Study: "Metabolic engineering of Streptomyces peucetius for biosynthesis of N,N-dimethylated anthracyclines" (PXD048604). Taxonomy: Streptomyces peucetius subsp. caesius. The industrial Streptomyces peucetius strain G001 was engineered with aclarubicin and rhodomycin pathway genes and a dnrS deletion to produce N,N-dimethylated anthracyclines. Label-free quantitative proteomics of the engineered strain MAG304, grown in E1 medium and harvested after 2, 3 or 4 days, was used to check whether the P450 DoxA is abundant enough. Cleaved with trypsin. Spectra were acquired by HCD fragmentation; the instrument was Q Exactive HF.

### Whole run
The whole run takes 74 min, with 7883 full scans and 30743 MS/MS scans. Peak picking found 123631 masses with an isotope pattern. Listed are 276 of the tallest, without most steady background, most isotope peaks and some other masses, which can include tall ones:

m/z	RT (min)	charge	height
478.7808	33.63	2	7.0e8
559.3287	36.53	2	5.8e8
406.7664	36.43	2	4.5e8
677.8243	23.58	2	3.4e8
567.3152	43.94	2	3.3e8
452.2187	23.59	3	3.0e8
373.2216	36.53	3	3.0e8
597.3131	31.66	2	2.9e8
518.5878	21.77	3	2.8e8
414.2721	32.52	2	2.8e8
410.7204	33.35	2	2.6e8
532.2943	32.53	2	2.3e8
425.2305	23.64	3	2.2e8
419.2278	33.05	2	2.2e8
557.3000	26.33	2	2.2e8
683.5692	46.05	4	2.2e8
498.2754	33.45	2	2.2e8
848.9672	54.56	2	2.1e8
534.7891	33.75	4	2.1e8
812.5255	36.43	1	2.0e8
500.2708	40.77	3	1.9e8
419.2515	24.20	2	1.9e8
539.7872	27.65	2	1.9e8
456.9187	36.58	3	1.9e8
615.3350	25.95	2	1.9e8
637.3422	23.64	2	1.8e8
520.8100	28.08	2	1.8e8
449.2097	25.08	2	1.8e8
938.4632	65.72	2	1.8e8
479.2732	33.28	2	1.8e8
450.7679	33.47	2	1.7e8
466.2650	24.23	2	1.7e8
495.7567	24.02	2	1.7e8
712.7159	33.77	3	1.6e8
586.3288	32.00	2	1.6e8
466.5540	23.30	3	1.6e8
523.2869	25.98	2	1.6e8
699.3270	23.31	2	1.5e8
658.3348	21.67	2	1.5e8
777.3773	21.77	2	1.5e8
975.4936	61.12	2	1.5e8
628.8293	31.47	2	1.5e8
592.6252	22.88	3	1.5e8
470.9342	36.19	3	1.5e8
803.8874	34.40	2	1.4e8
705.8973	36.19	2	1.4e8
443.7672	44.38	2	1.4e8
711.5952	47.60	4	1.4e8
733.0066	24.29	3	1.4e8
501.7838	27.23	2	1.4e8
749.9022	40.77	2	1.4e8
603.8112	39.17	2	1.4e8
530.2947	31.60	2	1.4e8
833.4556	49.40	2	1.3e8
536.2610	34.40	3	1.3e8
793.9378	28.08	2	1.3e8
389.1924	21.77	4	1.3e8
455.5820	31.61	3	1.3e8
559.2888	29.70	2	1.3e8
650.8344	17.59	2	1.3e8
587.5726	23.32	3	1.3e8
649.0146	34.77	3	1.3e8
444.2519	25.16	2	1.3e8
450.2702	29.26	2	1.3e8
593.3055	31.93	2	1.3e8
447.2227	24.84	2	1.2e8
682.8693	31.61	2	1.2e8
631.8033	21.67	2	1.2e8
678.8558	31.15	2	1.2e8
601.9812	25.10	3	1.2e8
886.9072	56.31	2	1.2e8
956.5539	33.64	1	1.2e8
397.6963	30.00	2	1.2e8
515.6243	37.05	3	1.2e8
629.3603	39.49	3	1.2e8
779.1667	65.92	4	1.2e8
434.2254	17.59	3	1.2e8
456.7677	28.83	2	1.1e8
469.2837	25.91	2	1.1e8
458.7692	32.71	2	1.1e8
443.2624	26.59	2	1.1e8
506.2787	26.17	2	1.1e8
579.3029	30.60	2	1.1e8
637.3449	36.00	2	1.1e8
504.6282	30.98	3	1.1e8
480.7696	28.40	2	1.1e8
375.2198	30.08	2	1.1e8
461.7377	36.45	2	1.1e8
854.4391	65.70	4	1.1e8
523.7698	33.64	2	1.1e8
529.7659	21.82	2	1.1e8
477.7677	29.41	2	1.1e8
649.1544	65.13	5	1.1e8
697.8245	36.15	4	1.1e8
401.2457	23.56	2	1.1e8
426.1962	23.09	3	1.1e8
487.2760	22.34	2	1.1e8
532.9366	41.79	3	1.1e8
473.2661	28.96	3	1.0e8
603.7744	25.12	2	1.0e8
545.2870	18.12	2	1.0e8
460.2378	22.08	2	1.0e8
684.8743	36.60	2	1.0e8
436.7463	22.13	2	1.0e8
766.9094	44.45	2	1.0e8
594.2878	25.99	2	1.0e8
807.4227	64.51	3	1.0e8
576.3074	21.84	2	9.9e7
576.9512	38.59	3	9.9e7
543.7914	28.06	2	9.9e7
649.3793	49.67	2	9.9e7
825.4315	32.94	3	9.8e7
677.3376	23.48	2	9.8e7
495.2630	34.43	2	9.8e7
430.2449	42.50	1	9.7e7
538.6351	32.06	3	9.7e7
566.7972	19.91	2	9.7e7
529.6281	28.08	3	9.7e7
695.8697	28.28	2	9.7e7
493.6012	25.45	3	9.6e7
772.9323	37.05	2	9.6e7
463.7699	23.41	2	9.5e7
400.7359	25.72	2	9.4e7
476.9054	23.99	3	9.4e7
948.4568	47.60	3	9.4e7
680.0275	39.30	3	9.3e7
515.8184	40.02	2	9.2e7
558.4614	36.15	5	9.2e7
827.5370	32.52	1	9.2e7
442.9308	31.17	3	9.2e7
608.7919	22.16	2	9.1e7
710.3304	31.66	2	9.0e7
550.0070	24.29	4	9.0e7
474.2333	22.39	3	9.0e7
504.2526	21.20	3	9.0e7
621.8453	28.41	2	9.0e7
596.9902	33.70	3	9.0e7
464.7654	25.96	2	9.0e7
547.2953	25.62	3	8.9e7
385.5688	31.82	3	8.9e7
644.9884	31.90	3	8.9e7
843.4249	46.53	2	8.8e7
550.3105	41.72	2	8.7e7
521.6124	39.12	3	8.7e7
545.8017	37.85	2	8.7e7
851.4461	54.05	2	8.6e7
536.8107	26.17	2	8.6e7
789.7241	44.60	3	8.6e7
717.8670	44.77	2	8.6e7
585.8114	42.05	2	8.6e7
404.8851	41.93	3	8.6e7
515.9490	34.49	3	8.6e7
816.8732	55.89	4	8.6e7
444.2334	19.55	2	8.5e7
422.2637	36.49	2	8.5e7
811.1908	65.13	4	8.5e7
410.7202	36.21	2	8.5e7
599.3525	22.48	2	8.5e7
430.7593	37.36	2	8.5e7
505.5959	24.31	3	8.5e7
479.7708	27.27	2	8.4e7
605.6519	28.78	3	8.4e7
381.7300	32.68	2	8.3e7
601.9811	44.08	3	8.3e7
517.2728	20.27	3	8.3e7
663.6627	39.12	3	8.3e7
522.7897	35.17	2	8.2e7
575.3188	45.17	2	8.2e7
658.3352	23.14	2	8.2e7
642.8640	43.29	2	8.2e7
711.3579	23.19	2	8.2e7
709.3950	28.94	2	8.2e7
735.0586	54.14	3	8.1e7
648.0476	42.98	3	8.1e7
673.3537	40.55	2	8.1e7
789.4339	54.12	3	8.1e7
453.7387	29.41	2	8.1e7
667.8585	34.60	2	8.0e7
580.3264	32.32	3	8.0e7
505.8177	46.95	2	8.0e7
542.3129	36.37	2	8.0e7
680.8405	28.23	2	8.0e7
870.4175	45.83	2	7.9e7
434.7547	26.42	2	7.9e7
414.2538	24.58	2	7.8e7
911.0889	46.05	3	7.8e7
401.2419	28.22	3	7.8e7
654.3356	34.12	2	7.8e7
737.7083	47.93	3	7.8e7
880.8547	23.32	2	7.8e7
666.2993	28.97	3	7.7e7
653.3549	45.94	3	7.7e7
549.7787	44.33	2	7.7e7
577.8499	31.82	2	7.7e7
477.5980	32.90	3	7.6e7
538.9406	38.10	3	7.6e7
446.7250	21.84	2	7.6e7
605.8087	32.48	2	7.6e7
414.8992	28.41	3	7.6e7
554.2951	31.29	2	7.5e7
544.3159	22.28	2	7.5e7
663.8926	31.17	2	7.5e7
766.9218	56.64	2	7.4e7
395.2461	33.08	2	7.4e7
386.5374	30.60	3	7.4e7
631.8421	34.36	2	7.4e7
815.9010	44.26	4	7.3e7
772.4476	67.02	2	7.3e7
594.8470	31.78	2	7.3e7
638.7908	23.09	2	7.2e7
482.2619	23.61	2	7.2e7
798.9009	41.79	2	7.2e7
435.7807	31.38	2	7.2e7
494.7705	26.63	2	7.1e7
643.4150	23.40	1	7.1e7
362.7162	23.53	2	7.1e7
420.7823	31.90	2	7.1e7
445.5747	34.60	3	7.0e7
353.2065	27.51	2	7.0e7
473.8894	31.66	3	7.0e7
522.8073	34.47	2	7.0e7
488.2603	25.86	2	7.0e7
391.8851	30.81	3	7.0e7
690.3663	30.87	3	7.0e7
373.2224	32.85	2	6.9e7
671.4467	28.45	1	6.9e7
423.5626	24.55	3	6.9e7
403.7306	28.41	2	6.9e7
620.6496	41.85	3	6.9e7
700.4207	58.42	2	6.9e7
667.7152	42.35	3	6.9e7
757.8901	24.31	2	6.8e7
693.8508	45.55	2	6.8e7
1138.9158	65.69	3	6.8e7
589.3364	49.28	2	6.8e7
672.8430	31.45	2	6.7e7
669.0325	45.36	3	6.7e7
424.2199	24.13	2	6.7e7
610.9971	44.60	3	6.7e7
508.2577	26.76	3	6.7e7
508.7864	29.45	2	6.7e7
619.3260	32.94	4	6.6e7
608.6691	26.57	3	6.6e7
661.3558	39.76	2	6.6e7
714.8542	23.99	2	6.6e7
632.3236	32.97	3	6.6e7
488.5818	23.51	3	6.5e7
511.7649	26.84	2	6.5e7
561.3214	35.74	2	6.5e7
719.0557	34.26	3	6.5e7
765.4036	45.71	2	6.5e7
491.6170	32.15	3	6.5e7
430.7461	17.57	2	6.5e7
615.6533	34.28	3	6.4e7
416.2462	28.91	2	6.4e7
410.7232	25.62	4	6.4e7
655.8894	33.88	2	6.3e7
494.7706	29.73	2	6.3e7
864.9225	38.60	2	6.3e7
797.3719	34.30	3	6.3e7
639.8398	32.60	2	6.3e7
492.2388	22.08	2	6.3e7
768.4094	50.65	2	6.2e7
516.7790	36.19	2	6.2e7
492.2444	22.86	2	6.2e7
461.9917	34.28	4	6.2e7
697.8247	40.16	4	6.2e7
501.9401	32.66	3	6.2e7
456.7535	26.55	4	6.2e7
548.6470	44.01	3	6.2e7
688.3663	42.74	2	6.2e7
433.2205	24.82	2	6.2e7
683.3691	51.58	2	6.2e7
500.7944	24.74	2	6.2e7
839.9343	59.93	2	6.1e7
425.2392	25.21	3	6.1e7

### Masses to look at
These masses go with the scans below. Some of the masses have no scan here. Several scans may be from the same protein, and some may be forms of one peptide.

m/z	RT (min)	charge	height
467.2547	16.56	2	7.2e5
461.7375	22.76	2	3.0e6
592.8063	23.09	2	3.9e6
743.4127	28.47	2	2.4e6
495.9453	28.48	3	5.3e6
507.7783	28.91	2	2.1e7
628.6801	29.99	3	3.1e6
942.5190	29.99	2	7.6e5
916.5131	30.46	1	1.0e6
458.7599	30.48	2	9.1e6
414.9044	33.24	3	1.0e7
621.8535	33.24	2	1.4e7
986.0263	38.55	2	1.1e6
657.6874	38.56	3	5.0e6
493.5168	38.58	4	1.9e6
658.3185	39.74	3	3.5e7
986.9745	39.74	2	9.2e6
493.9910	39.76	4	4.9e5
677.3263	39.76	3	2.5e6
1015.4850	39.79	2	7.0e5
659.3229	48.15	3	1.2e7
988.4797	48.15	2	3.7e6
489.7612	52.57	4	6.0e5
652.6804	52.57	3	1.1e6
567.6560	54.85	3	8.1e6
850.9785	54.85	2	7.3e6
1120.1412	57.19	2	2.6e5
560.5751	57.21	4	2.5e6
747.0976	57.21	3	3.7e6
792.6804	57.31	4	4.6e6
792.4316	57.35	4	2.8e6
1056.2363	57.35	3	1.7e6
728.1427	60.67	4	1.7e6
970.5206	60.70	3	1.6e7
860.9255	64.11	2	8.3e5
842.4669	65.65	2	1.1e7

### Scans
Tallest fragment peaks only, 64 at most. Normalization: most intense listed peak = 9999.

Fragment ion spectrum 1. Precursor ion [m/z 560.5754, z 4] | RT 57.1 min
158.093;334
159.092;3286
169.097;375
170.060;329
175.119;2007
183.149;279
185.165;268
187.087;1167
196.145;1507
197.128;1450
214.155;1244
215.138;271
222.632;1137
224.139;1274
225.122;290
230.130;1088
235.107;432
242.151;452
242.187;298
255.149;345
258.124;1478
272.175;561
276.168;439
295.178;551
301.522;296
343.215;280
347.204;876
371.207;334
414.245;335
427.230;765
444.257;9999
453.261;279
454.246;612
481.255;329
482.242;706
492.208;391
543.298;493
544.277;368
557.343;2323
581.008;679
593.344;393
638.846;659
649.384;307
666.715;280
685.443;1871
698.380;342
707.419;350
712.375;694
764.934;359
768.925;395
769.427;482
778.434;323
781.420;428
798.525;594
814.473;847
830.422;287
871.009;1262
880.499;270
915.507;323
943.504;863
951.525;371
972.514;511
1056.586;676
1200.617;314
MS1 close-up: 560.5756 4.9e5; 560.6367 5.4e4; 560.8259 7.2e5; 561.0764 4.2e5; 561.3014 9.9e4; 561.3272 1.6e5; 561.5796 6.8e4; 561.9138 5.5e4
Ion assignments:
y1 +R: 175.119
y2 +T: 276.168
y3 +A: 347.204
y4 +P: 444.257
y4++: 222.632
y5 +I: 557.343
y6 +K: 685.443
y7 +I: 798.525
y12++: 707.419
y13++ +D: 764.934
y14++ +V: 814.473
y15++ +L: 871.009
y15+++: 581.008
y17+++ +AW: 666.715
b2 +QL: 242.151
y1-NH3: 158.093
y4-NH3: 427.230
b2-H2O: 224.139
b2-NH3: 225.122
b3-H2O: 295.178
b4-H2O: 481.255
b4-NH3: 482.242
b11-H2O++: 638.846
b12-H2O++: 712.375
b13-H2O++: 768.925
a2: 214.155
internal PA: 169.097
internal AW-CO: 230.130
internal IK: 242.187
internal AW: 258.124
internal LAW: 371.207
immonium W: 159.092
b13-H2O++ isotope: 769.427
ID: QLAWLVDRPNTFIKIPATR (near certain, 99%)
Source protein: Transaldolase (tal, A0ABY6I3E7)

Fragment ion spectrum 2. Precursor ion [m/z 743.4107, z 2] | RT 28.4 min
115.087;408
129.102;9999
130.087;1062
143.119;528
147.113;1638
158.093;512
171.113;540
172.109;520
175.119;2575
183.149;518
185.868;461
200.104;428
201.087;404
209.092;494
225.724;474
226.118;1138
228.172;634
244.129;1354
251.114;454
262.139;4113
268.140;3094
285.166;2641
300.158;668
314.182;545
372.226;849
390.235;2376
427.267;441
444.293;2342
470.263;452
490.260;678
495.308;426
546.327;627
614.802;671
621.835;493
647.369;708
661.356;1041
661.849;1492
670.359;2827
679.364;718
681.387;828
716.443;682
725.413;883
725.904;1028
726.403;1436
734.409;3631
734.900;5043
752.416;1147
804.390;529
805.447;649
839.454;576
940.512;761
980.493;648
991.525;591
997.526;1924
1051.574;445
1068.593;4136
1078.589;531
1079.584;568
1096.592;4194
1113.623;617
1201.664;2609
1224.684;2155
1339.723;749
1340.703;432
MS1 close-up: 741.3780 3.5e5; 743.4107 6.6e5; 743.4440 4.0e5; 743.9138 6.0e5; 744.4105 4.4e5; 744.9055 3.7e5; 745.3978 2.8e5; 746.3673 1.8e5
Ion assignments:
y1 +K: 147.113
y2 +D: 262.139
y3 +K: 390.235
y5 +GV: 546.327
y6 +T: 647.369
y7 +S: 734.409
y8 +A: 805.447
y9 +W: 991.525
y11 +PL: 1201.664
b2 +QR: 285.166
b4 +PL: 495.308
b5 +W: 681.387
b6 +A: 752.416
b7 +S: 839.454
b8 +T: 940.512
b9 +G: 997.526
b10 +V: 1096.592
b11 +K: 1224.684
b12 +D: 1339.723
b12++: 670.359
y1-H2O: 129.102
y1-NH3: 130.087
y2-H2O: 244.129
y3-H2O: 372.226
b2-NH3: 268.140
b9-NH3: 980.493
b9-H2O++: 490.260
b10-H2O: 1078.589
b10-NH3: 1079.584
b12-H2O++: 661.356
b12-NH3++: 661.849
a10: 1068.593
p-NH3++: 734.900
internal VK: 228.172
ID: QRPLWASTGVKDK (very likely, 90%)
Source protein: Transaldolase (tal, A0ABY6I3E7)

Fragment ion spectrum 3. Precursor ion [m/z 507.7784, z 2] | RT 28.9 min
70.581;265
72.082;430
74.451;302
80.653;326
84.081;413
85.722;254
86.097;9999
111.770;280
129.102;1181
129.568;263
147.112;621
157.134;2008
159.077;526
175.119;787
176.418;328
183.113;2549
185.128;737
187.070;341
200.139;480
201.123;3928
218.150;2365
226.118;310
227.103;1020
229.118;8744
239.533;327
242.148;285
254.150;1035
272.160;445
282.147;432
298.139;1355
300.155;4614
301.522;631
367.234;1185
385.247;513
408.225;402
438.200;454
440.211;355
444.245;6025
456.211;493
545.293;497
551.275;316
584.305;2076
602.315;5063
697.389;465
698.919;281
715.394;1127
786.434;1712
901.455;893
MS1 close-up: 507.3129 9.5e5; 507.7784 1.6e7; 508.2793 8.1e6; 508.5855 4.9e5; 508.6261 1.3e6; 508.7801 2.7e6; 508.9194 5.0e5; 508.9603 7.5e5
Ion assignments:
y1 +K: 147.112
y2 +A: 218.150
y4 +PE: 444.245
y5 +T: 545.293
y6 +G: 602.315
y7 +L: 715.394
y8 +A: 786.434
y9 +D: 901.455
b2 +LD: 229.118
b3 +A: 300.155
y1-H2O: 129.102
y2-H2O: 200.139
y6-H2O: 584.305
y7-H2O: 697.389
b3-H2O: 282.147
a2: 201.123
a3: 272.160
internal AL-CO: 157.134
internal GT: 159.077
internal AL: 185.128
internal DA: 187.070
internal PE: 227.103
internal ALG: 242.148
internal PEA: 298.139
immonium K-NH3: 84.081
immonium L/I: 86.097
ID: LDALGTPEAK (toss-up, 50%) / IDALGTPEAK (toss-up, 50%)
The sequence fits with Ile and with Leu.
Source protein: Transaldolase (tal, A0ABY6I3E7)

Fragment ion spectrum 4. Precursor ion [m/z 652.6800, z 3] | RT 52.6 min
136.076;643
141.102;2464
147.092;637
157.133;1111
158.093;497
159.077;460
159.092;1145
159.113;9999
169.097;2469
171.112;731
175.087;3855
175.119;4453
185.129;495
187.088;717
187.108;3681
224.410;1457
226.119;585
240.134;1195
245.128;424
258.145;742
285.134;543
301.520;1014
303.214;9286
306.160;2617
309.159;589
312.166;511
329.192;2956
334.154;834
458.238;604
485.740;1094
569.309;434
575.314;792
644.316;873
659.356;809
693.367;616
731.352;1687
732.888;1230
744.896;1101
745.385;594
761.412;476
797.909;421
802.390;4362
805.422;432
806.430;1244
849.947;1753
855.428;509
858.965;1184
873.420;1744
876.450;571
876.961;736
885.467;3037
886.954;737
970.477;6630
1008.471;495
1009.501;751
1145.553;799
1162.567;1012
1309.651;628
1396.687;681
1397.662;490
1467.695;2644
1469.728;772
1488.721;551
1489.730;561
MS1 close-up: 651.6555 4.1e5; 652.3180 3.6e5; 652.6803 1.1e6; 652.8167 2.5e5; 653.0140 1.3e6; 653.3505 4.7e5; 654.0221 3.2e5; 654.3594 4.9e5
Ion assignments:
y1 +R: 175.119
y2 +K: 303.214
y6: 761.412
y7 +D: 876.450
y11++: 659.356
y12++ +F: 732.888
y13++ +F: 806.430
y14++ +S: 849.947
y15++ +A: 885.467
b2 +SV: 187.108
b3 +A: 258.145
y1-NH3: 158.093
y13-NH3++: 797.909
y15-NH3++: 876.961
b2-H2O: 169.097
b3-H2O: 240.134
a2: 159.113
internal AS: 159.077
internal VA: 171.112
internal SRVD: 458.238
ID: SVASFFVSRVDTEIDKR (near certain, 99%)
Source protein: Transaldolase (tal, A0ABY6I3E7)

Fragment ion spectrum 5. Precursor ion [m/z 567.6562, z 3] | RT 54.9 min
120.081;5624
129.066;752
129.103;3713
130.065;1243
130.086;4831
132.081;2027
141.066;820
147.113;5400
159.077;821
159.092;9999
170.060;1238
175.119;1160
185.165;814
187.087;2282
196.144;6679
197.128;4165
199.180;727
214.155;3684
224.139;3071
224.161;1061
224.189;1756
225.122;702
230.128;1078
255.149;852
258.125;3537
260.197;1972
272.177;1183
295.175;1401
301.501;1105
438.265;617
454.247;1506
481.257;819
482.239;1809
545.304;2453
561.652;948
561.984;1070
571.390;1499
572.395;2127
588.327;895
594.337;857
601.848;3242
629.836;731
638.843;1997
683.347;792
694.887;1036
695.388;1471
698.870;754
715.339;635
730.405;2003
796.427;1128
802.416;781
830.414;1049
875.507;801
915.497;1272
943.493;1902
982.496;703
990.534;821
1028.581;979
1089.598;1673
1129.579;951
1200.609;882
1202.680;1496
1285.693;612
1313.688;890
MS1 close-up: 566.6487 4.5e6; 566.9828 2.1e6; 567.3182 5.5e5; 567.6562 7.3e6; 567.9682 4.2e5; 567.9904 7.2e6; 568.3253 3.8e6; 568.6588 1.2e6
Against scan 1, this peptide measures about 538.33 Da lighter. Moved by the same mass, divided by the ion's charge: that scan's y6 to 147.113 (y1 here), y7 to 260.197 (y2 here), y12++ to 438.265 (y7++ here), y14++ to 545.304 (y9++ here), y15++ to 601.848 (y10++ here).
Ion assignments:
y1 +K: 147.113
y2 +I: 260.197
y7: 875.507
y7++: 438.265
y8 +D: 990.534
y9 +V: 1089.598
y9++: 545.304
y10 +L: 1202.680
y10++: 601.848
y11++ +W: 694.887
y12++ +A: 730.405
y1-H2O: 129.103
y1-NH3: 130.086
b2-H2O: 224.139
b2-NH3: 225.122
b3-H2O: 295.175
b4-H2O: 481.257
b4-NH3: 482.239
b5-H2O: 594.337
b10-H2O++: 588.327
b11-H2O++: 638.843
a2: 214.155
p-H2O+++: 561.652
p-NH3+++: 561.984
internal AW-CO: 230.128
internal AW: 258.125
immonium F: 120.081
immonium W: 159.092
y11++ isotope: 695.388
ID: QLAWLVDRPNTFIK (near certain, 99%)
Source protein: Transaldolase (tal, A0ABY6I3E7)

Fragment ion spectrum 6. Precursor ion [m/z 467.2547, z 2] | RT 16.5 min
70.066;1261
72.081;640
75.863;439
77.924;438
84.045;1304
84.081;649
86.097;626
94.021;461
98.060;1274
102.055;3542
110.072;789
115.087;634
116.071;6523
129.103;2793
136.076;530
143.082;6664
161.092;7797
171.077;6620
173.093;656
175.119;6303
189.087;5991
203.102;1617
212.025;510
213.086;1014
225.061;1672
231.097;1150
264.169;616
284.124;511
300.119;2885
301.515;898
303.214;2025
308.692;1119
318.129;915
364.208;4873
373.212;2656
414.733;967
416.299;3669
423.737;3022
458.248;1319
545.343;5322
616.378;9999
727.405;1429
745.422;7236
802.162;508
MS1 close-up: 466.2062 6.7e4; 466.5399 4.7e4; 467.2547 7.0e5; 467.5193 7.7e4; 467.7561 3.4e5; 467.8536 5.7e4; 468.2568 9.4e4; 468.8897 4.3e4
Ion assignments:
y1 +R: 175.119
y2 +K: 303.214
y3 +L: 416.299
y4 +E: 545.343
y5 +A: 616.378
y5++: 308.692
y6 +E: 745.422
y6++: 373.212
y7++ +T: 423.737
b2 +ST: 189.087
b3 +E: 318.129
y4-H2O++: 264.169
y6-H2O: 727.405
y6-H2O++: 364.208
y7-H2O++: 414.733
b2-H2O: 171.077
b3-H2O: 300.119
a2: 161.092
p-H2O++: 458.248
internal TE-CO: 203.102
internal TE-H2O: 213.086
internal TE: 231.097
immonium E-H2O: 84.045
immonium K-NH3: 84.081
immonium L/I: 86.097
immonium E: 102.055
ID: STEAELKR (near certain, 99%)
Source protein: Transaldolase (tal, A0ABY6I3E7)

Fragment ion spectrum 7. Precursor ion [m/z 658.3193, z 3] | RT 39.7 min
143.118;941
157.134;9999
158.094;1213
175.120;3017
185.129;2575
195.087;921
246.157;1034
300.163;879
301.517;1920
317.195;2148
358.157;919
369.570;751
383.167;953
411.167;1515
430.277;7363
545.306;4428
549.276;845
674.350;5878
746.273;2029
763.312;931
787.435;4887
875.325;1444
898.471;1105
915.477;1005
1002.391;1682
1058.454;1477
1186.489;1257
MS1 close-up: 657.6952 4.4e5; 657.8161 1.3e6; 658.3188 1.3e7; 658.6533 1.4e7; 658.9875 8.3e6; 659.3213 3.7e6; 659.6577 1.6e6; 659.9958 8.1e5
Ion assignments:
y1 +R: 175.120
y2 +A: 246.157
y3 +A: 317.195
y4 +L: 430.277
y5 +D: 545.306
y6 +E: 674.350
y7 +L: 787.435
y8 +Q: 915.477
b2 +AI: 185.129
b10: 1058.454
y1-NH3: 158.094
y3-NH3: 300.163
y8-NH3: 898.471
a2: 157.134
internal GH: 195.087
ID: AISEGHGYDQQLEDLAAR (near certain, 99%)
Source protein: Transaldolase (tal, A0ABY6I3E7)

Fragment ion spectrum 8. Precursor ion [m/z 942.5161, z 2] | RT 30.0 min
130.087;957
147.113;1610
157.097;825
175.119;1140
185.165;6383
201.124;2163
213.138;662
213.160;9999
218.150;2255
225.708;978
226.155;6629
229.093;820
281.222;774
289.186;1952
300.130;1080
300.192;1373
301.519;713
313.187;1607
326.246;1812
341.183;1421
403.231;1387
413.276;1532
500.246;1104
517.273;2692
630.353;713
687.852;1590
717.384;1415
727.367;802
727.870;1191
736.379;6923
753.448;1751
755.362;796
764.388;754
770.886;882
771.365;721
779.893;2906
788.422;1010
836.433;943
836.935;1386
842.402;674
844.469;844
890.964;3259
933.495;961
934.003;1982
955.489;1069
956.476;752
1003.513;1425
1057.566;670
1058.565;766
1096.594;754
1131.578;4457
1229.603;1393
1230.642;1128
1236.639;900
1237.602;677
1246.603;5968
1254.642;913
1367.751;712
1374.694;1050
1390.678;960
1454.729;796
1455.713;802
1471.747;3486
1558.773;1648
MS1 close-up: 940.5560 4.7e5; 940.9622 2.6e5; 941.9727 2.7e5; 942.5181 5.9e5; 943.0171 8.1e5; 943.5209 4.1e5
Ion assignments:
y1 +K: 147.113
y2 +A: 218.150
y3 +A: 289.186
y4 +N: 403.231
y5 +N: 517.273
y6 +I: 630.353
y7 +S: 717.384
y8 +A: 788.422
y10 +TN: 1003.513
y12 +GA: 1131.578
y13 +N[+0.9840]: 1246.603
y14 +K: 1374.694
y14++: 687.852
y15 +P: 1471.747
y15++: 736.379
y16 +S: 1558.773
y16++: 779.893
y17++ +I: 836.433
b2 +IV: 213.160
b3 +I: 326.246
b4 +S: 413.276
b7 +PKN[+0.9840]: 753.448
b11: 1096.594
b14 +ASI: 1367.751
y1-NH3: 130.087
y2-NH3: 201.124
y5-NH3: 500.246
y15-NH3: 1454.729
y15-H2O++: 727.367
y15-NH3++: 727.870
y16-H2O++: 770.886
b13-H2O: 1236.639
a2: 185.165
p-H2O++: 933.495
p-NH3++: 934.003
internal PK: 226.155
internal NN: 229.093
internal NNA: 300.130
internal VIS: 300.192
internal SPK: 313.187
internal PKN[+0.9840]: 341.183
y17++ isotope: 836.935
ID: IVISPKN[+0.9840]GATNASINNAAK (near certain, 99%)

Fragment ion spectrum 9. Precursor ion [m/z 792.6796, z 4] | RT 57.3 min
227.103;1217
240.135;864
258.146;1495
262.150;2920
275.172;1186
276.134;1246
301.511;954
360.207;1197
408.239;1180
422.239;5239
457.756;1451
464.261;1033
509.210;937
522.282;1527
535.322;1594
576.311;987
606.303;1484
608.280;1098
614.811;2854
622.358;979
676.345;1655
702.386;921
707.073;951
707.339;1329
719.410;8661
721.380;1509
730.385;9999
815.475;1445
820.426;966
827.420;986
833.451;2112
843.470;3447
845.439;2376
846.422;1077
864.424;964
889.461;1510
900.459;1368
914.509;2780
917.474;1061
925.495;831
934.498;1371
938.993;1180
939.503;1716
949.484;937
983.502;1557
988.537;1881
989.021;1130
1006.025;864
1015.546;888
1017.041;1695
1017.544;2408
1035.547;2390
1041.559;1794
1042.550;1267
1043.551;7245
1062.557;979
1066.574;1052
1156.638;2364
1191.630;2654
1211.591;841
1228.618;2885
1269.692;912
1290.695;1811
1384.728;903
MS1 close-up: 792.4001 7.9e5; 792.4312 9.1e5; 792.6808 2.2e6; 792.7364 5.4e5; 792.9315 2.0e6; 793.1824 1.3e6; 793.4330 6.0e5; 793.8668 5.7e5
Ion assignments:
y2 +QK: 275.172
y3 +F: 422.239
y4 +I: 535.322
y5 +S: 622.358
y6 +P: 719.410
y6++: 360.207
y7 +N: 833.451
y8 +T: 934.498
y9 +T: 1035.547
y11 +GV: 1191.630
y12 +V: 1290.695
y17++: 949.484
y18++ +I: 1006.025
y19++ +L: 1062.557
b7: 730.385
b8 +L: 843.470
b9 +A: 914.509
b9++: 457.756
b10 +E: 1043.551
b10++: 522.282
b11 +L: 1156.638
b12 +I: 1269.692
b13 +D: 1384.728
b16++ +QQH: 889.461
b17++ +V: 938.993
b18++ +V: 988.537
b19++ +G: 1017.041
b20++ +V: 1066.574
y2-NH3: 258.146
y6-NH3: 702.386
y8-NH3: 917.474
y9-H2O: 1017.544
a8: 815.475
a10: 1015.546
internal FQ: 276.134
internal QHVV: 464.261
internal DQQH: 509.210
ID: TRITSGNLAELIDQQHVVGVTTNPSIFQK picked at isotope +1 (near certain, 99%)
Source protein: Transaldolase (tal, A0ABY6I3E7)

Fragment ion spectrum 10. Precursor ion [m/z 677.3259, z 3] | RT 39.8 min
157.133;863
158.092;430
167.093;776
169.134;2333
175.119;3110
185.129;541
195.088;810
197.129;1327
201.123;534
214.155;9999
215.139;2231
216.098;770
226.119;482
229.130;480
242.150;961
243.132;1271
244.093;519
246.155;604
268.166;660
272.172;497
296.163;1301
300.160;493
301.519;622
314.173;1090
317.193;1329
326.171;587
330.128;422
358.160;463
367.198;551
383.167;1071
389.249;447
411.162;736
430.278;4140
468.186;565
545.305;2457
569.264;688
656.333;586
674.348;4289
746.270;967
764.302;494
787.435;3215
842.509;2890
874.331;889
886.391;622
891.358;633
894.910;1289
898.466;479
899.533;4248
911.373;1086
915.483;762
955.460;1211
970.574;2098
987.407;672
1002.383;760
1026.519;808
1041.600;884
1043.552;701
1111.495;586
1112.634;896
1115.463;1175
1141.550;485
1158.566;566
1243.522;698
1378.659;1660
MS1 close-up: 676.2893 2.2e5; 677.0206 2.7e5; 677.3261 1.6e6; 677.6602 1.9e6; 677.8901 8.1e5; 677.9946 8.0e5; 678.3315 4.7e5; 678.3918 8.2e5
Compared with scan 7, the neutral mass is about 57.02 Da heavier. The peaks in common include scan 7's y1, y2, y3, y4, y5, y6, y7 and y8. Moved by the same mass: that scan's b2 to 242.150, b10 to 1115.463.
Ion assignments:
y1 +R: 175.119
y2 +A: 246.155
y3 +A: 317.193
y4 +L: 430.278
y5 +D: 545.305
y6 +E: 674.348
y7 +L: 787.435
y8 +Q: 915.483
y9 +Q: 1043.552
y10 +D: 1158.566
y12 +GY: 1378.659
y16++: 894.910
b2 +[+57.0215]-AI: 242.150
b9: 987.407
b10 +Q: 1115.463
b11 +Q: 1243.522
y1-NH3: 158.092
y2-NH3: 229.130
y6-H2O: 656.333
y8-NH3: 898.466
y9-NH3: 1026.519
y10-NH3: 1141.550
y16-NH3++: 886.391
a2: 214.155
internal LA-CO: 157.133
internal GH-CO: 167.093
internal LA: 185.129
internal GH: 195.088
internal IS: 201.123
internal LE-CO: 215.139
internal DQ-CO: 216.098
internal LE: 243.132
internal DQ: 244.093
internal LED: 358.160
internal SEGH: 411.162
ID: [+57.0215]-AISEGHGYDQQLEDLAAR (likely, 70%)
Source protein: Transaldolase (tal, A0ABY6I3E7), if the peptide is right

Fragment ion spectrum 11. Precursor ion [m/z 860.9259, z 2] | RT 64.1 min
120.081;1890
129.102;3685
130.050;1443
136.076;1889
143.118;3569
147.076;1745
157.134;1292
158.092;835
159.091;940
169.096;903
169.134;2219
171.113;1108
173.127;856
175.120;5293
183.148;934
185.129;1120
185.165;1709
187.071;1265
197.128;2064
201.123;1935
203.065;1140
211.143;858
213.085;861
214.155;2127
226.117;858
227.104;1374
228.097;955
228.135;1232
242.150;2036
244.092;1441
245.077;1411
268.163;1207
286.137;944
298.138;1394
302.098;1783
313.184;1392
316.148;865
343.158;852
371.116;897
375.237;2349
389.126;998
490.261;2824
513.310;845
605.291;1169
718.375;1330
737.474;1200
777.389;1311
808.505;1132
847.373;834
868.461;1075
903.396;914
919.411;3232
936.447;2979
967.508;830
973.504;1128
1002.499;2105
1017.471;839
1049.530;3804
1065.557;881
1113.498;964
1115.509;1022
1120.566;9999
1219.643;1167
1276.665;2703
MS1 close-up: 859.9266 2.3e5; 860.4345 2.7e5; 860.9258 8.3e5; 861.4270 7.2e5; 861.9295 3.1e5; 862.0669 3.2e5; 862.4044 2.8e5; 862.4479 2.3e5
Ion assignments:
y1 +R: 175.120
y3 +LS: 375.237
y4 +D: 490.261
y5 +D: 605.291
y6 +L: 718.375
y7 +W[+31.9898]: 936.447
y8 +I: 1049.530
y9 +A: 1120.566
y10 +V: 1219.643
y11 +G: 1276.665
b2 +LS: 201.123
b3 +D: 316.148
y1-NH3: 158.092
y7-NH3: 919.411
b3-H2O: 298.138
a2: 173.127
internal VA-CO: 143.118
internal AI-CO: 157.134
internal VA: 171.113
internal AI: 185.129
internal EG: 187.071
internal SD: 203.065
internal GVA: 228.135
internal DE: 245.077
internal DEG: 302.098
immonium W: 159.091
ID: LSDEGVAIW[+31.9898]LDDLSR (very likely, 90%)
Source protein: Transaldolase (tal, A0ABY6I3E7)

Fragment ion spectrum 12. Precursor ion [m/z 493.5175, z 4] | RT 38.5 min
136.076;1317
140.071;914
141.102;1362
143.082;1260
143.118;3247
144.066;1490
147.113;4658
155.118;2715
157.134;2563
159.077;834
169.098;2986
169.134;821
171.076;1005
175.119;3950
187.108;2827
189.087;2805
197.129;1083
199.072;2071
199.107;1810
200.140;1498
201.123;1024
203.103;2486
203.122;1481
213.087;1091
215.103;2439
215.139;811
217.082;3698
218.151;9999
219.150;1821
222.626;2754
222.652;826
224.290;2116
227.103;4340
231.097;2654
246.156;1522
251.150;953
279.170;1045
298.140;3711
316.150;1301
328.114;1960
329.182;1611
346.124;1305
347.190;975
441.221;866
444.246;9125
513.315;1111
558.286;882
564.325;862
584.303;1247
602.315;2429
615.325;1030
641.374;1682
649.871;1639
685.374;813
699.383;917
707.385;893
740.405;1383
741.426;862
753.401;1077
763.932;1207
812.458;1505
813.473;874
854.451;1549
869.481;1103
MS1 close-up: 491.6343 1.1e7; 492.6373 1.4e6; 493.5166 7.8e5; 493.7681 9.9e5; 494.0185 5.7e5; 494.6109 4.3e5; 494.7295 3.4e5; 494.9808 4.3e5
Ion assignments:
y1 +K: 147.113
y2 +A: 218.151
y3 +E: 347.190
y4 +P: 444.246
y4++: 222.626
y6 +GT: 602.315
y12++: 649.871
y13++ +D: 707.385
y14++ +I: 763.932
b2 +VD: 215.103
b3 +T: 316.150
b5 +EI: 558.286
b12++: 685.374
y2-H2O: 200.140
y2-NH3: 201.123
y3-H2O: 329.182
y6-H2O: 584.303
b3-H2O: 298.140
a2: 187.108
internal GT: 159.077
internal DT-CO: 189.087
internal DT-H2O: 199.072
internal TP: 199.107
internal TE-CO: 203.103
internal TE-H2O: 213.087
internal DT: 217.082
internal PE: 227.103
internal TE: 231.097
internal DTE-H2O: 328.114
internal DTE: 346.124
internal IDKR: 513.315
ID: VDTEIDKRLDALGTPEAK (toss-up, 50%) / VDTEIDKRIDALGTPEAK (toss-up, 50%)
The sequence fits with Ile and with Leu.
Source protein: Transaldolase (tal, A0ABY6I3E7)

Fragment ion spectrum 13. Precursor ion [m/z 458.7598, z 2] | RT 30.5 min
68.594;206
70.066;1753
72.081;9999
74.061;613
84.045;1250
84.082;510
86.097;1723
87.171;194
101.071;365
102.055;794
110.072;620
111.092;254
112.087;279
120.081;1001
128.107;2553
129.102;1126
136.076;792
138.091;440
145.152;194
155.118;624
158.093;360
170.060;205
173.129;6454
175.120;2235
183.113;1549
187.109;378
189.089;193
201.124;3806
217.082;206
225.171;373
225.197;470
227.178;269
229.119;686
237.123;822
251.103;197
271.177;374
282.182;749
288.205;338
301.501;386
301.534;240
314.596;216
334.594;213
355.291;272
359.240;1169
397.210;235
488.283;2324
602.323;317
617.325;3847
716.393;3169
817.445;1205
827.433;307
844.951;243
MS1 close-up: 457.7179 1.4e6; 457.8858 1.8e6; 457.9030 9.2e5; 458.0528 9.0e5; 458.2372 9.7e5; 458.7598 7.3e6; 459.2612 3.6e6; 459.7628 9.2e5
Ion assignments:
y1 +R: 175.120
y2 +I: 288.205
y3 +A: 359.240
y4 +E: 488.283
y5 +E: 617.325
y6 +V: 716.393
y7 +T: 817.445
b2 +VT: 201.124
y1-NH3: 158.093
y2-NH3: 271.177
b2-H2O: 183.113
b3-H2O: 282.182
a2: 173.129
internal VE: 229.119
immonium V: 72.081
immonium T: 74.061
immonium E-H2O: 84.045
immonium L/I: 86.097
immonium E: 102.055
immonium R-NH3: 112.087
ID: VTVEEAIR (near certain, 99%)
Source protein: Transaldolase (tal, A0ABY6I3E7)

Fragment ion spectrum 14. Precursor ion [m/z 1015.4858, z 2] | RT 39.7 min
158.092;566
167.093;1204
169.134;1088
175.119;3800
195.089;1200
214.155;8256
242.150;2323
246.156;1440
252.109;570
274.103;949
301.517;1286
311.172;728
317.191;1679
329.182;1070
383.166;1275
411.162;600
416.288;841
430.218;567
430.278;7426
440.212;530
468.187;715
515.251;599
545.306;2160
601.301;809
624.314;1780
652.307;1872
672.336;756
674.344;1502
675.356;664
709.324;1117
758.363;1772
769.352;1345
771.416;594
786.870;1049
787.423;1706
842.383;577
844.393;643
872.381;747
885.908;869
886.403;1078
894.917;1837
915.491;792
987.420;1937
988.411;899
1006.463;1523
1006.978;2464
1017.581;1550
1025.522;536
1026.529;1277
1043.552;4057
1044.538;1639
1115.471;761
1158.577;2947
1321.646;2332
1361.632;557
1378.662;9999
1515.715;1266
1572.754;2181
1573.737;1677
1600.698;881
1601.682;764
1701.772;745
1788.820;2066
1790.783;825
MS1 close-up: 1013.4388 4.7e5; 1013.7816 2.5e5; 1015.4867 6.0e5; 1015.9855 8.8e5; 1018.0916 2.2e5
Relative to scan 7, this peptide measures about 57.02 Da heavier. Shared peaks include scan 7's y1, y2, y3, y4, y5, y6, y7 and y8. Shifted by that mass: scan 7's b2 to 242.150, b10 to 1115.471.
Ion assignments:
y1 +R: 175.119
y2 +A: 246.156
y3 +A: 317.191
y4 +L: 430.278
y5 +D: 545.306
y6 +E: 674.344
y7 +L: 787.423
y8 +Q: 915.491
y9 +Q: 1043.552
y10 +D: 1158.577
y11 +Y: 1321.646
y12 +G: 1378.662
y13 +H: 1515.715
y13++: 758.363
y14 +G: 1572.754
y14++: 786.870
y15 +E: 1701.772
y16 +S: 1788.820
y16++: 894.917
b2 +[+57.0215]-AI: 242.150
b3 +S: 329.182
b5 +EG: 515.251
b6 +H: 652.307
b7 +G: 709.324
b8 +Y: 872.381
b9 +D: 987.420
b10 +Q: 1115.471
b14: 1600.698
y1-NH3: 158.092
y9-H2O: 1025.522
y9-NH3: 1026.529
y12-NH3: 1361.632
y15-H2O++: 842.383
y16-H2O++: 885.908
y16-NH3++: 886.403
b3-H2O: 311.172
b4-H2O: 440.212
a2: 214.155
a6: 624.314
a8: 844.393
p-H2O++: 1006.463
p-NH3++: 1006.978
internal GH-CO: 167.093
internal GH: 195.089
internal GHG: 252.109
internal SEG: 274.103
internal SEGH: 411.162
ID: [+57.0215]-AISEGHGYDQQLEDLAAR (likely, 70%)
Source protein: Transaldolase (tal, A0ABY6I3E7), if the peptide is right

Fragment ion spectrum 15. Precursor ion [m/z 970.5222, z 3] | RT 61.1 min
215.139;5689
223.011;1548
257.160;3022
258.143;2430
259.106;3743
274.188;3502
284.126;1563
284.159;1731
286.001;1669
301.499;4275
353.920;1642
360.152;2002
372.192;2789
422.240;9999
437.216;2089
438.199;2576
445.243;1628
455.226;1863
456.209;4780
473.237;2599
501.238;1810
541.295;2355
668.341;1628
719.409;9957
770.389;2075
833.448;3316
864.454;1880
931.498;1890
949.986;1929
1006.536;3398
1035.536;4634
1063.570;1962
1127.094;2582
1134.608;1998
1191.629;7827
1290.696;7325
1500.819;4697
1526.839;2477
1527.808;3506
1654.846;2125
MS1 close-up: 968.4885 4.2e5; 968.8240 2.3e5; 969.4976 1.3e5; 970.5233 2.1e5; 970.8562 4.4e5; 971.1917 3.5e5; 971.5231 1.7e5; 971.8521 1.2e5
Ion assignments:
y3 +FQK: 422.240
y6 +PSI: 719.409
y7 +N: 833.448
y9 +TT: 1035.536
y10 +V: 1134.608
y11 +G: 1191.629
y12 +V: 1290.696
y14 +HV: 1526.839
y20++: 1127.094
b2 +IT: 215.139
b5 +SGN: 473.237
y2-H2O: 257.160
y2-NH3: 258.143
b3-H2O: 284.159
b5-H2O: 455.226
b5-NH3: 456.209
internal TSGN: 360.152
internal PSIF: 445.243
ID: ITSGNLAELIDQQHVVGVTTNPSIFQK (very likely, 90%)
Source protein: Transaldolase (tal, A0ABY6I3E7)

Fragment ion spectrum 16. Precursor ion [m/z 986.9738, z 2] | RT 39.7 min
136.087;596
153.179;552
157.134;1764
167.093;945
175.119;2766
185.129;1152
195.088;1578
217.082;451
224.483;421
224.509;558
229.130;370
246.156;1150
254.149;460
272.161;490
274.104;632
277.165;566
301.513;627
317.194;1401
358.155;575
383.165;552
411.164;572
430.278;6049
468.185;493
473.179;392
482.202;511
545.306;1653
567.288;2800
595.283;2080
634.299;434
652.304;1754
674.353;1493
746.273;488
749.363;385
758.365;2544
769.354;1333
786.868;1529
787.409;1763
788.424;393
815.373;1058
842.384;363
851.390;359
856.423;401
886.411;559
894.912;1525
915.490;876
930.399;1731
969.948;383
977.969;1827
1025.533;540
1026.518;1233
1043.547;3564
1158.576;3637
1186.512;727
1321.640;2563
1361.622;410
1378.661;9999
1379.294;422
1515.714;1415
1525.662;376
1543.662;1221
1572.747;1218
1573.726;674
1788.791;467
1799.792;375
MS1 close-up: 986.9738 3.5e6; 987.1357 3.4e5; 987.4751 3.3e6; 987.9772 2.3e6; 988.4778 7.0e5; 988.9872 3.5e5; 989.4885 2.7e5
The same neutral mass as scan 7, at another charge and at about the same time. The peaks in common include scan 7's b2, y1, y2, y3, y4, y5, y6 and y8.
Ion assignments:
y1 +R: 175.119
y2 +A: 246.156
y3 +A: 317.194
y4 +L: 430.278
y5 +D: 545.306
y6 +E: 674.353
y8 +QL: 915.490
y9 +Q: 1043.547
y10 +D: 1158.576
y11 +Y: 1321.640
y12 +G: 1378.661
y13 +H: 1515.714
y13++: 758.365
y14 +G: 1572.747
y14++: 786.868
y15++ +E: 851.390
y16++ +S: 894.912
b2 +AI: 185.129
b3 +S: 272.161
b6 +EGH: 595.283
b7 +G: 652.304
b8 +Y: 815.373
b9 +D: 930.399
b11 +QQ: 1186.512
b14 +LED: 1543.662
y2-NH3: 229.130
y9-H2O: 1025.533
y9-NH3: 1026.518
y12-NH3: 1361.622
y13-H2O++: 749.363
y15-H2O++: 842.384
b3-H2O: 254.149
b7-H2O: 634.299
b14-H2O: 1525.662
a2: 157.134
a6: 567.288
p-H2O++: 977.969
internal GH-CO: 167.093
internal GH: 195.088
internal SE: 217.082
internal SEG: 274.104
internal SEGH: 411.164
internal HGYD: 473.179
ID: AISEGHGYDQQLEDLAAR (near certain, 99%)
Source protein: Transaldolase (tal, A0ABY6I3E7)

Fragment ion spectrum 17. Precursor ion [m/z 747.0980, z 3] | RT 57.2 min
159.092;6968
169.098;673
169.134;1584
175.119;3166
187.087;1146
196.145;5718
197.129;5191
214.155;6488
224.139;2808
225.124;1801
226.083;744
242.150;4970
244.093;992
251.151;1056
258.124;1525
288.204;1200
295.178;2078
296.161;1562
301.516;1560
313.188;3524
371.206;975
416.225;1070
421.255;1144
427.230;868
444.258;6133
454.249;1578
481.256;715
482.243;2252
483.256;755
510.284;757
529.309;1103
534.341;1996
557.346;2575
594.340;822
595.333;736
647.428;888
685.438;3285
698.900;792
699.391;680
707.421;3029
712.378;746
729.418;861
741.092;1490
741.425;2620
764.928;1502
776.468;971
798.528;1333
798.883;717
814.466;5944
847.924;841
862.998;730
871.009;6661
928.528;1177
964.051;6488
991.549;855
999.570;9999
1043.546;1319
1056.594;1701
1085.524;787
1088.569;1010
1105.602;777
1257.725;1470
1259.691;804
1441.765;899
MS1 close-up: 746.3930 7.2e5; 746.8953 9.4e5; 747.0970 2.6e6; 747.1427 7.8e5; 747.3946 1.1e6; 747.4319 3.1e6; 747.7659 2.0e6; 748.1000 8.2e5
The same neutral mass as scan 1, at another charge and at about the same time. The peaks in common include scan 1's y4, y5, y6, y7, y12++, y13++, y14++ and y15++.
Ion assignments:
y1 +R: 175.119
y4 +PAT: 444.258
y5 +I: 557.346
y6 +K: 685.438
y7 +I: 798.528
y11: 1257.725
y12++ +R: 707.421
y13++ +D: 764.928
y14++ +V: 814.466
y15++ +L: 871.009
y16++ +W: 964.051
y17++ +A: 999.570
b2 +QL: 242.150
b3 +A: 313.188
b12: 1441.765
y4-NH3: 427.230
y12-NH3++: 698.900
b2-H2O: 224.139
b2-NH3: 225.124
b3-H2O: 295.178
b3-NH3: 296.161
b4-H2O: 481.256
b4-NH3: 482.243
b5-H2O: 594.340
b5-NH3: 595.333
b12-H2O++: 712.378
a2: 214.155
p-H2O+++: 741.092
p-NH3+++: 741.425
internal PA: 169.098
internal AW: 258.124
internal LAW: 371.206
immonium W: 159.092
ID: QLAWLVDRPNTFIKIPATR (near certain, 99%)
Source protein: Transaldolase (tal, A0ABY6I3E7)

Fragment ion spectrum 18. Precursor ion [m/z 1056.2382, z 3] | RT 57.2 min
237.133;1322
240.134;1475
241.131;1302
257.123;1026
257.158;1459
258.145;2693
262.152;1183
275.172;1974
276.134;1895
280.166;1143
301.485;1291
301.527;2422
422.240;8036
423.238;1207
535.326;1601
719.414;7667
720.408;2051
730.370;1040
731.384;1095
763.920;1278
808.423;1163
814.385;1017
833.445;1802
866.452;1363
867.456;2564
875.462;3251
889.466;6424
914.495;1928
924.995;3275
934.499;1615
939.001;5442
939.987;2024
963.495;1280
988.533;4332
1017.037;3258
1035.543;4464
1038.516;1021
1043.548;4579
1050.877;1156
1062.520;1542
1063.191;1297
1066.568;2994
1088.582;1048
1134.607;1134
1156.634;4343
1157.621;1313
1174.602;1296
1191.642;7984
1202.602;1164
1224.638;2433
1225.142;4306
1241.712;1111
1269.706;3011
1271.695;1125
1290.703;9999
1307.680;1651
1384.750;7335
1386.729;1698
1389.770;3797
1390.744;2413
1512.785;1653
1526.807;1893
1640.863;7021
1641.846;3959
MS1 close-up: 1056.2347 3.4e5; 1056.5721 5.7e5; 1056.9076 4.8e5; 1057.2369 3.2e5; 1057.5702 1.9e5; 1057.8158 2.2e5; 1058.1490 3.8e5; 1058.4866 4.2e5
Compared with scan 15, the neutral mass is about 257.15 Da heavier. Recurring here: scan 15's y3, y6, y7, y9, y10, y11, y12 and y14. Shifted by that mass: scan 15's b5 to 730.370 (b7 here).
Ion assignments:
y2 +QK: 275.172
y3 +F: 422.240
y4 +I: 535.326
y6 +PS: 719.414
y7 +N: 833.445
y8 +T: 934.499
y9 +T: 1035.543
y10 +V: 1134.607
y11 +G: 1191.642
y12 +V: 1290.703
y13 +V: 1389.770
y14 +H: 1526.807
y14++: 763.920
b5++: 280.166
b7 +GN: 730.370
b9 +LA: 914.495
b10 +E: 1043.548
b11 +L: 1156.634
b12 +I: 1269.706
b13 +D: 1384.750
b14 +Q: 1512.785
b15 +Q: 1640.863
b16++ +H: 889.466
b17++ +V: 939.001
b18++ +V: 988.533
b19++ +G: 1017.037
b20++ +V: 1066.568
b23++ +TTN: 1224.638
y2-H2O: 257.158
y2-NH3: 258.145
y11-NH3: 1174.602
b2-NH3: 241.131
b25-H2O++: 1307.680
internal HV: 237.133
internal QQ: 257.123
internal FQ: 276.134
b23++ isotope: 1225.142
ID: TRITSGNLAELIDQQHVVGVTTNPSIFQK (near certain, 99%)
Source protein: Transaldolase (tal, A0ABY6I3E7)

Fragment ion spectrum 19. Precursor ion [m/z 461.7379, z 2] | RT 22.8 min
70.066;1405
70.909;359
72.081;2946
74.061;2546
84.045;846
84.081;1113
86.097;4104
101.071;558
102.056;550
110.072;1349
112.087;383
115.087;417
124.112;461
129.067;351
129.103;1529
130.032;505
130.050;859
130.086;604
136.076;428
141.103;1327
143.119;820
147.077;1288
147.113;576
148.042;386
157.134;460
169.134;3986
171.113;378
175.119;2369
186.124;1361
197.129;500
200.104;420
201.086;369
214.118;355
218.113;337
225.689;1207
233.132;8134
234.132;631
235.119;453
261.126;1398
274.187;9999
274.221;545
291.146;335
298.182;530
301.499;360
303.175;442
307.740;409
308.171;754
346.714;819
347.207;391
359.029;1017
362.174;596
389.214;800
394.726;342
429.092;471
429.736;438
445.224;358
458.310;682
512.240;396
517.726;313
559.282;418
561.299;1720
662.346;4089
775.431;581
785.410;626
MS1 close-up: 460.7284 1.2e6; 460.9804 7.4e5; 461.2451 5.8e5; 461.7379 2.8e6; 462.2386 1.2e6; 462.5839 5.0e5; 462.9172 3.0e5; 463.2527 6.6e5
Ion assignments:
y1 +R: 175.119
y2 +V: 274.187
y3 +D: 389.214
y5 +TA: 561.299
y6 +T: 662.346
y7 +I: 775.431
b2 +M[+15.9949]I: 261.126
b3 +T: 362.174
b2-CH4SO: 197.129
a2: 233.132
p-CH4SO++: 429.736
immonium V: 72.081
immonium T: 74.061
immonium L/I: 86.097
immonium R-NH3: 112.087
ID: M[+15.9949]ITTADVR (near certain, 99%)
Source protein: Transaldolase (tal, A0ABY6I3E7)

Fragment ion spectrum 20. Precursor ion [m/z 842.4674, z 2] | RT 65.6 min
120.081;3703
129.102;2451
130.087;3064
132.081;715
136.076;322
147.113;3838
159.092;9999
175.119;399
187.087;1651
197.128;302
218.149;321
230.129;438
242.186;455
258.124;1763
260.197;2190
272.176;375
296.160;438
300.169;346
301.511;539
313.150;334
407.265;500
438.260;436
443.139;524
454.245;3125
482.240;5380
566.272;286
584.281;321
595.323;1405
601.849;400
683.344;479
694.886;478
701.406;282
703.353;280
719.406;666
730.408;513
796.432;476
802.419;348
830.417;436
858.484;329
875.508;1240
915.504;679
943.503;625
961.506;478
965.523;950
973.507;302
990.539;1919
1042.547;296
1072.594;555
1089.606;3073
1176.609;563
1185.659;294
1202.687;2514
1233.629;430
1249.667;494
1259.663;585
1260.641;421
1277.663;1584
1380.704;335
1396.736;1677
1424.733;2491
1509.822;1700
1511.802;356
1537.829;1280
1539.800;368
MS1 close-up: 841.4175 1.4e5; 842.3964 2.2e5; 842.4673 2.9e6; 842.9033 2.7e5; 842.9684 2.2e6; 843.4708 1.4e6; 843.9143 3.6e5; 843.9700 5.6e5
Relative to scan 5, this peptide measures about 17.03 Da lighter. Recurring here: scan 5's y7, y7++, y8, y9, y10, y10++, y11++ and y12++.
Ion assignments:
y1 +K: 147.113
y2 +I: 260.197
y3 +F: 407.265
y6 +PNT: 719.406
y7 +R: 875.508
y7++: 438.260
y8 +D: 990.539
y9 +V: 1089.606
y10 +L: 1202.687
y10++: 601.849
y11++ +W: 694.886
y12++ +A: 730.408
b3 +[-17.0265]-QLA: 296.160
b4 +W: 482.240
b5 +L: 595.323
b8 +VDR: 965.523
b10 +PN: 1176.609
b11 +T: 1277.663
b12 +F: 1424.733
b13 +I: 1537.829
y1-H2O: 129.102
y1-NH3: 130.087
y2-H2O: 242.186
y6-H2O: 701.406
y7-NH3: 858.484
y8-NH3: 973.507
y10-NH3: 1185.659
b11-H2O: 1259.663
b11-NH3: 1260.641
a2: 197.128
a4: 454.245
a11: 1249.667
a12: 1396.736
a13: 1509.822
internal AW-CO: 230.129
internal AW: 258.124
internal WL-CO: 272.176
internal WL: 300.169
internal PNT: 313.150
immonium F: 120.081
immonium W: 159.092
ID: [-17.0265]-QLAWLVDRPNTFIK (near certain, 99%)
Source protein: Transaldolase (tal, A0ABY6I3E7)

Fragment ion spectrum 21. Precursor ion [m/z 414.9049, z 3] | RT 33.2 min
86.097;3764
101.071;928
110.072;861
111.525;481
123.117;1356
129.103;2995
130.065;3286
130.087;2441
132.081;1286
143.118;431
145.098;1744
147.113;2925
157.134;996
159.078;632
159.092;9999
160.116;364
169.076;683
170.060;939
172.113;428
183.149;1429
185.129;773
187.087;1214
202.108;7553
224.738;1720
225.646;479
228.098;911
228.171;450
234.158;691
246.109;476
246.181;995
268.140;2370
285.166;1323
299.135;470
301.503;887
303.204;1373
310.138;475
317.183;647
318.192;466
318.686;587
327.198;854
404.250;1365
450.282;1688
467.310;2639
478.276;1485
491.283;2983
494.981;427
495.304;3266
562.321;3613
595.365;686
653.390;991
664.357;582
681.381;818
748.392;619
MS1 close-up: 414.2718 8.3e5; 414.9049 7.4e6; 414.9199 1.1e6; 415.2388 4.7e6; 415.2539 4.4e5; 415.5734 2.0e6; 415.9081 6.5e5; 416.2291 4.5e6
Relative to scan 2, the neutral mass is about 243.11 Da lighter. Recurring here: that scan's b2, b4, b5 and y1. Moved by the same mass: scan 2's y6 to 404.250 (y4 here), y7 to 491.283 (y5 here), y8 to 562.321 (y6 here).
Ion assignments:
y1 +K: 147.113
y2 +V: 246.181
y3 +G: 303.204
y4 +T: 404.250
y5 +S: 491.283
y6 +A: 562.321
y7 +W: 748.392
b2 +QR: 285.166
b4 +PL: 495.304
b5 +W: 681.381
y1-H2O: 129.103
y1-NH3: 130.087
y2-H2O: 228.171
b2-NH3: 268.140
b4-NH3: 478.276
b5-NH3: 664.357
a1: 101.071
a4: 467.310
a5: 653.390
internal AS: 159.078
internal STG-H2O: 228.098
internal STG: 246.109
immonium L/I: 86.097
immonium W: 159.092
ID: QRPLWASTGVK (near certain, 99%)
Source protein: Transaldolase (tal, A0ABY6I3E7)

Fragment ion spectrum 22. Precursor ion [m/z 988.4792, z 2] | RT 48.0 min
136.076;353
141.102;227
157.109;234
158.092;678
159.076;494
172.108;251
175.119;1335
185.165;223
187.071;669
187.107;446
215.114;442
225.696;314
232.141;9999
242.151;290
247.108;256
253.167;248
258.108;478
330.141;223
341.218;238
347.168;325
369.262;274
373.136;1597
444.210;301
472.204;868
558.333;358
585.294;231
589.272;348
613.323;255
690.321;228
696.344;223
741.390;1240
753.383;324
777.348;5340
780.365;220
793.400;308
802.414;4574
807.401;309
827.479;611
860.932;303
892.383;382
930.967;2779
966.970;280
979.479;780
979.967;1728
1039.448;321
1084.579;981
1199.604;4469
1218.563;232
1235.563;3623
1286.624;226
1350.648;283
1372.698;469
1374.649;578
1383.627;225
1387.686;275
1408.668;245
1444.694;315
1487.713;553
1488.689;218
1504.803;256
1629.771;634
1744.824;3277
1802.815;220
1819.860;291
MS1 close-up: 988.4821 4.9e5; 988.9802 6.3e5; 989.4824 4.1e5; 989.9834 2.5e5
Ion assignments:
y1 +R: 175.119
y2 +G: 232.141
y3 +D: 347.168
y6 +GGQ: 589.272
y7 +T: 690.321
y8 +S: 777.348
y9 +D: 892.383
y10 +F: 1039.448
y12 +PV: 1235.563
y13++ +R: 696.344
y15++ +VL: 802.414
y18++ +AAD: 930.967
b2 +DA: 187.071
b3 +A: 258.108
b4 +D: 373.136
b5 +V: 472.204
b6 +L: 585.294
b7 +R: 741.390
b10 +PVF: 1084.579
b11 +D: 1199.604
b12 +S: 1286.624
b13 +T: 1387.686
b14 +G: 1444.694
b16 +GQ: 1629.771
b17 +D: 1744.824
y1-H2O: 157.109
y1-NH3: 158.092
y2-NH3: 215.114
y3-NH3: 330.141
y13-NH3: 1374.649
y14-NH3: 1487.713
y15-H2O++: 793.400
a2: 159.076
a5: 444.210
p-H2O++: 979.479
p-NH3++: 979.967
internal VLR: 369.262
ID: DAADVLRPVFDSTGGQDGR (near certain, 99%)
Source protein: Transaldolase (tal, A0ABY6I3E7)

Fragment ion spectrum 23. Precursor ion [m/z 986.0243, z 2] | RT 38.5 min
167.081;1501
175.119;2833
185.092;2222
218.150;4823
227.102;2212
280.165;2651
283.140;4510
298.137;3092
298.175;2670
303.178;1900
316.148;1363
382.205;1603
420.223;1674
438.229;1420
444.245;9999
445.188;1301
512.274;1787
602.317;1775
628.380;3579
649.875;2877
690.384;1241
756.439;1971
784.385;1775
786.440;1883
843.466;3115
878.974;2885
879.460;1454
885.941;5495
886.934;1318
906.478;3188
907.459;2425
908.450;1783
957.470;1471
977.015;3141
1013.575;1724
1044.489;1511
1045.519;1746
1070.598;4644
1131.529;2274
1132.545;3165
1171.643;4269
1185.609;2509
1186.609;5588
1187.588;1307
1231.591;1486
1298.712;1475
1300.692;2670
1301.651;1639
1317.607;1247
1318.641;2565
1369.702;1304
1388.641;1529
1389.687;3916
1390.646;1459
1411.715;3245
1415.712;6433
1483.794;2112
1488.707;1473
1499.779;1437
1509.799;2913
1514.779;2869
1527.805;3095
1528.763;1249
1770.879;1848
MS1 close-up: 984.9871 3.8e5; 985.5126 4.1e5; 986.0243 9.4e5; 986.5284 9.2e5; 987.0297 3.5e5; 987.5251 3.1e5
Ion assignments:
y1 +R: 175.119
y5: 628.380
y7 +GA: 756.439
y8 +S: 843.466
y10 +GL: 1013.575
y11 +G: 1070.598
y12 +T: 1171.643
y13 +E: 1300.692
y14 +D: 1415.712
y15 +V: 1514.779
y18++ +PSL: 906.478
b5-H2O: 438.229
internal PSL-H2O: 280.165
internal PSL: 298.175
internal PSLVD: 512.274
ID: SAPSLVDETGGLSGAPVKER picked at isotope +1 (very likely, 90%)
Probable second peptide in the scan: VDTEIDKRLDALGTPEAK/2 at m/z 986.02, with y2 218.150, y4 444.245, y6 602.317, y8 786.440, b10 1185.609, b14 1527.805

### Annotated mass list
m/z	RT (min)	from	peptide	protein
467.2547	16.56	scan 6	STEAELKR	tal
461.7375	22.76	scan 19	M[+15.9949]ITTADVR	tal
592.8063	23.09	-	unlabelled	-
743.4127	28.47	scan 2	QRPLWASTGVKDK	tal
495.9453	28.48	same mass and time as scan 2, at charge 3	QRPLWASTGVKDK	tal
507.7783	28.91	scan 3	LDALGTPEAK (I or L uncertain)	tal
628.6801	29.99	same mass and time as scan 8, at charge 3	IVISPKN[+0.9840]GATNASINNAAK	-
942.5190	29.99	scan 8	IVISPKN[+0.9840]GATNASINNAAK	-
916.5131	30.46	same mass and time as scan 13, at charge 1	VTVEEAIR	tal
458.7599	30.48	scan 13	VTVEEAIR	tal
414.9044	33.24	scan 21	QRPLWASTGVK	tal
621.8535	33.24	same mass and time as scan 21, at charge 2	QRPLWASTGVK	tal
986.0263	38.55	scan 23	SAPSLVDETGGLSGAPVKER picked at isotope +1	-
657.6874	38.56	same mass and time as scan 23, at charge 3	SAPSLVDETGGLSGAPVKER picked at isotope +1	-
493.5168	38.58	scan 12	VDTEIDKRLDALGTPEAK (I or L uncertain)	tal
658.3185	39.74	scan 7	AISEGHGYDQQLEDLAAR	tal
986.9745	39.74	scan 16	AISEGHGYDQQLEDLAAR	tal
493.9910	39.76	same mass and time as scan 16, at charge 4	AISEGHGYDQQLEDLAAR	tal
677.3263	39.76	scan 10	[+57.0215]-AISEGHGYDQQLEDLAAR (uncertain)	tal, if the peptide is right
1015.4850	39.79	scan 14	[+57.0215]-AISEGHGYDQQLEDLAAR (uncertain)	tal, if the peptide is right
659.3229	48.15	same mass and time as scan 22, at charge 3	DAADVLRPVFDSTGGQDGR	tal
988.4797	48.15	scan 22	DAADVLRPVFDSTGGQDGR	tal
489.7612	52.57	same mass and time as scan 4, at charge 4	SVASFFVSRVDTEIDKR	tal
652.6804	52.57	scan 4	SVASFFVSRVDTEIDKR	tal
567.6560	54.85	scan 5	QLAWLVDRPNTFIK	tal
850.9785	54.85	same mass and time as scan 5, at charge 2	QLAWLVDRPNTFIK	tal
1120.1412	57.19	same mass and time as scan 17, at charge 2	QLAWLVDRPNTFIKIPATR	tal
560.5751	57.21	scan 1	QLAWLVDRPNTFIKIPATR	tal
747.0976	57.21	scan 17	QLAWLVDRPNTFIKIPATR	tal
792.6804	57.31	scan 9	TRITSGNLAELIDQQHVVGVTTNPSIFQK picked at isotope +1	tal
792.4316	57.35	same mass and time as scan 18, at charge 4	TRITSGNLAELIDQQHVVGVTTNPSIFQK	tal
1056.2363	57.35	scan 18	TRITSGNLAELIDQQHVVGVTTNPSIFQK	tal
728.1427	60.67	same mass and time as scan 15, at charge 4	ITSGNLAELIDQQHVVGVTTNPSIFQK	tal
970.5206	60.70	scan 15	ITSGNLAELIDQQHVVGVTTNPSIFQK	tal
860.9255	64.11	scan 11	LSDEGVAIW[+31.9898]LDDLSR	tal
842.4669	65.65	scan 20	[-17.0265]-QLAWLVDRPNTFIK	tal

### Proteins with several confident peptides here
- Scans 1, 2, 3, 4, 5, 6, 7, 9, 11, 12, 13, 15, 16, 17, 18, 19, 20, 21 and 22: 15 peptides of Transaldolase (tal, A0ABY6I3E7). These scans cover residues 8-69, 71-105, 127-145, 198-224, 262-274 and 359-366 of its 372 residues. Scans 10 and 14 may belong here too.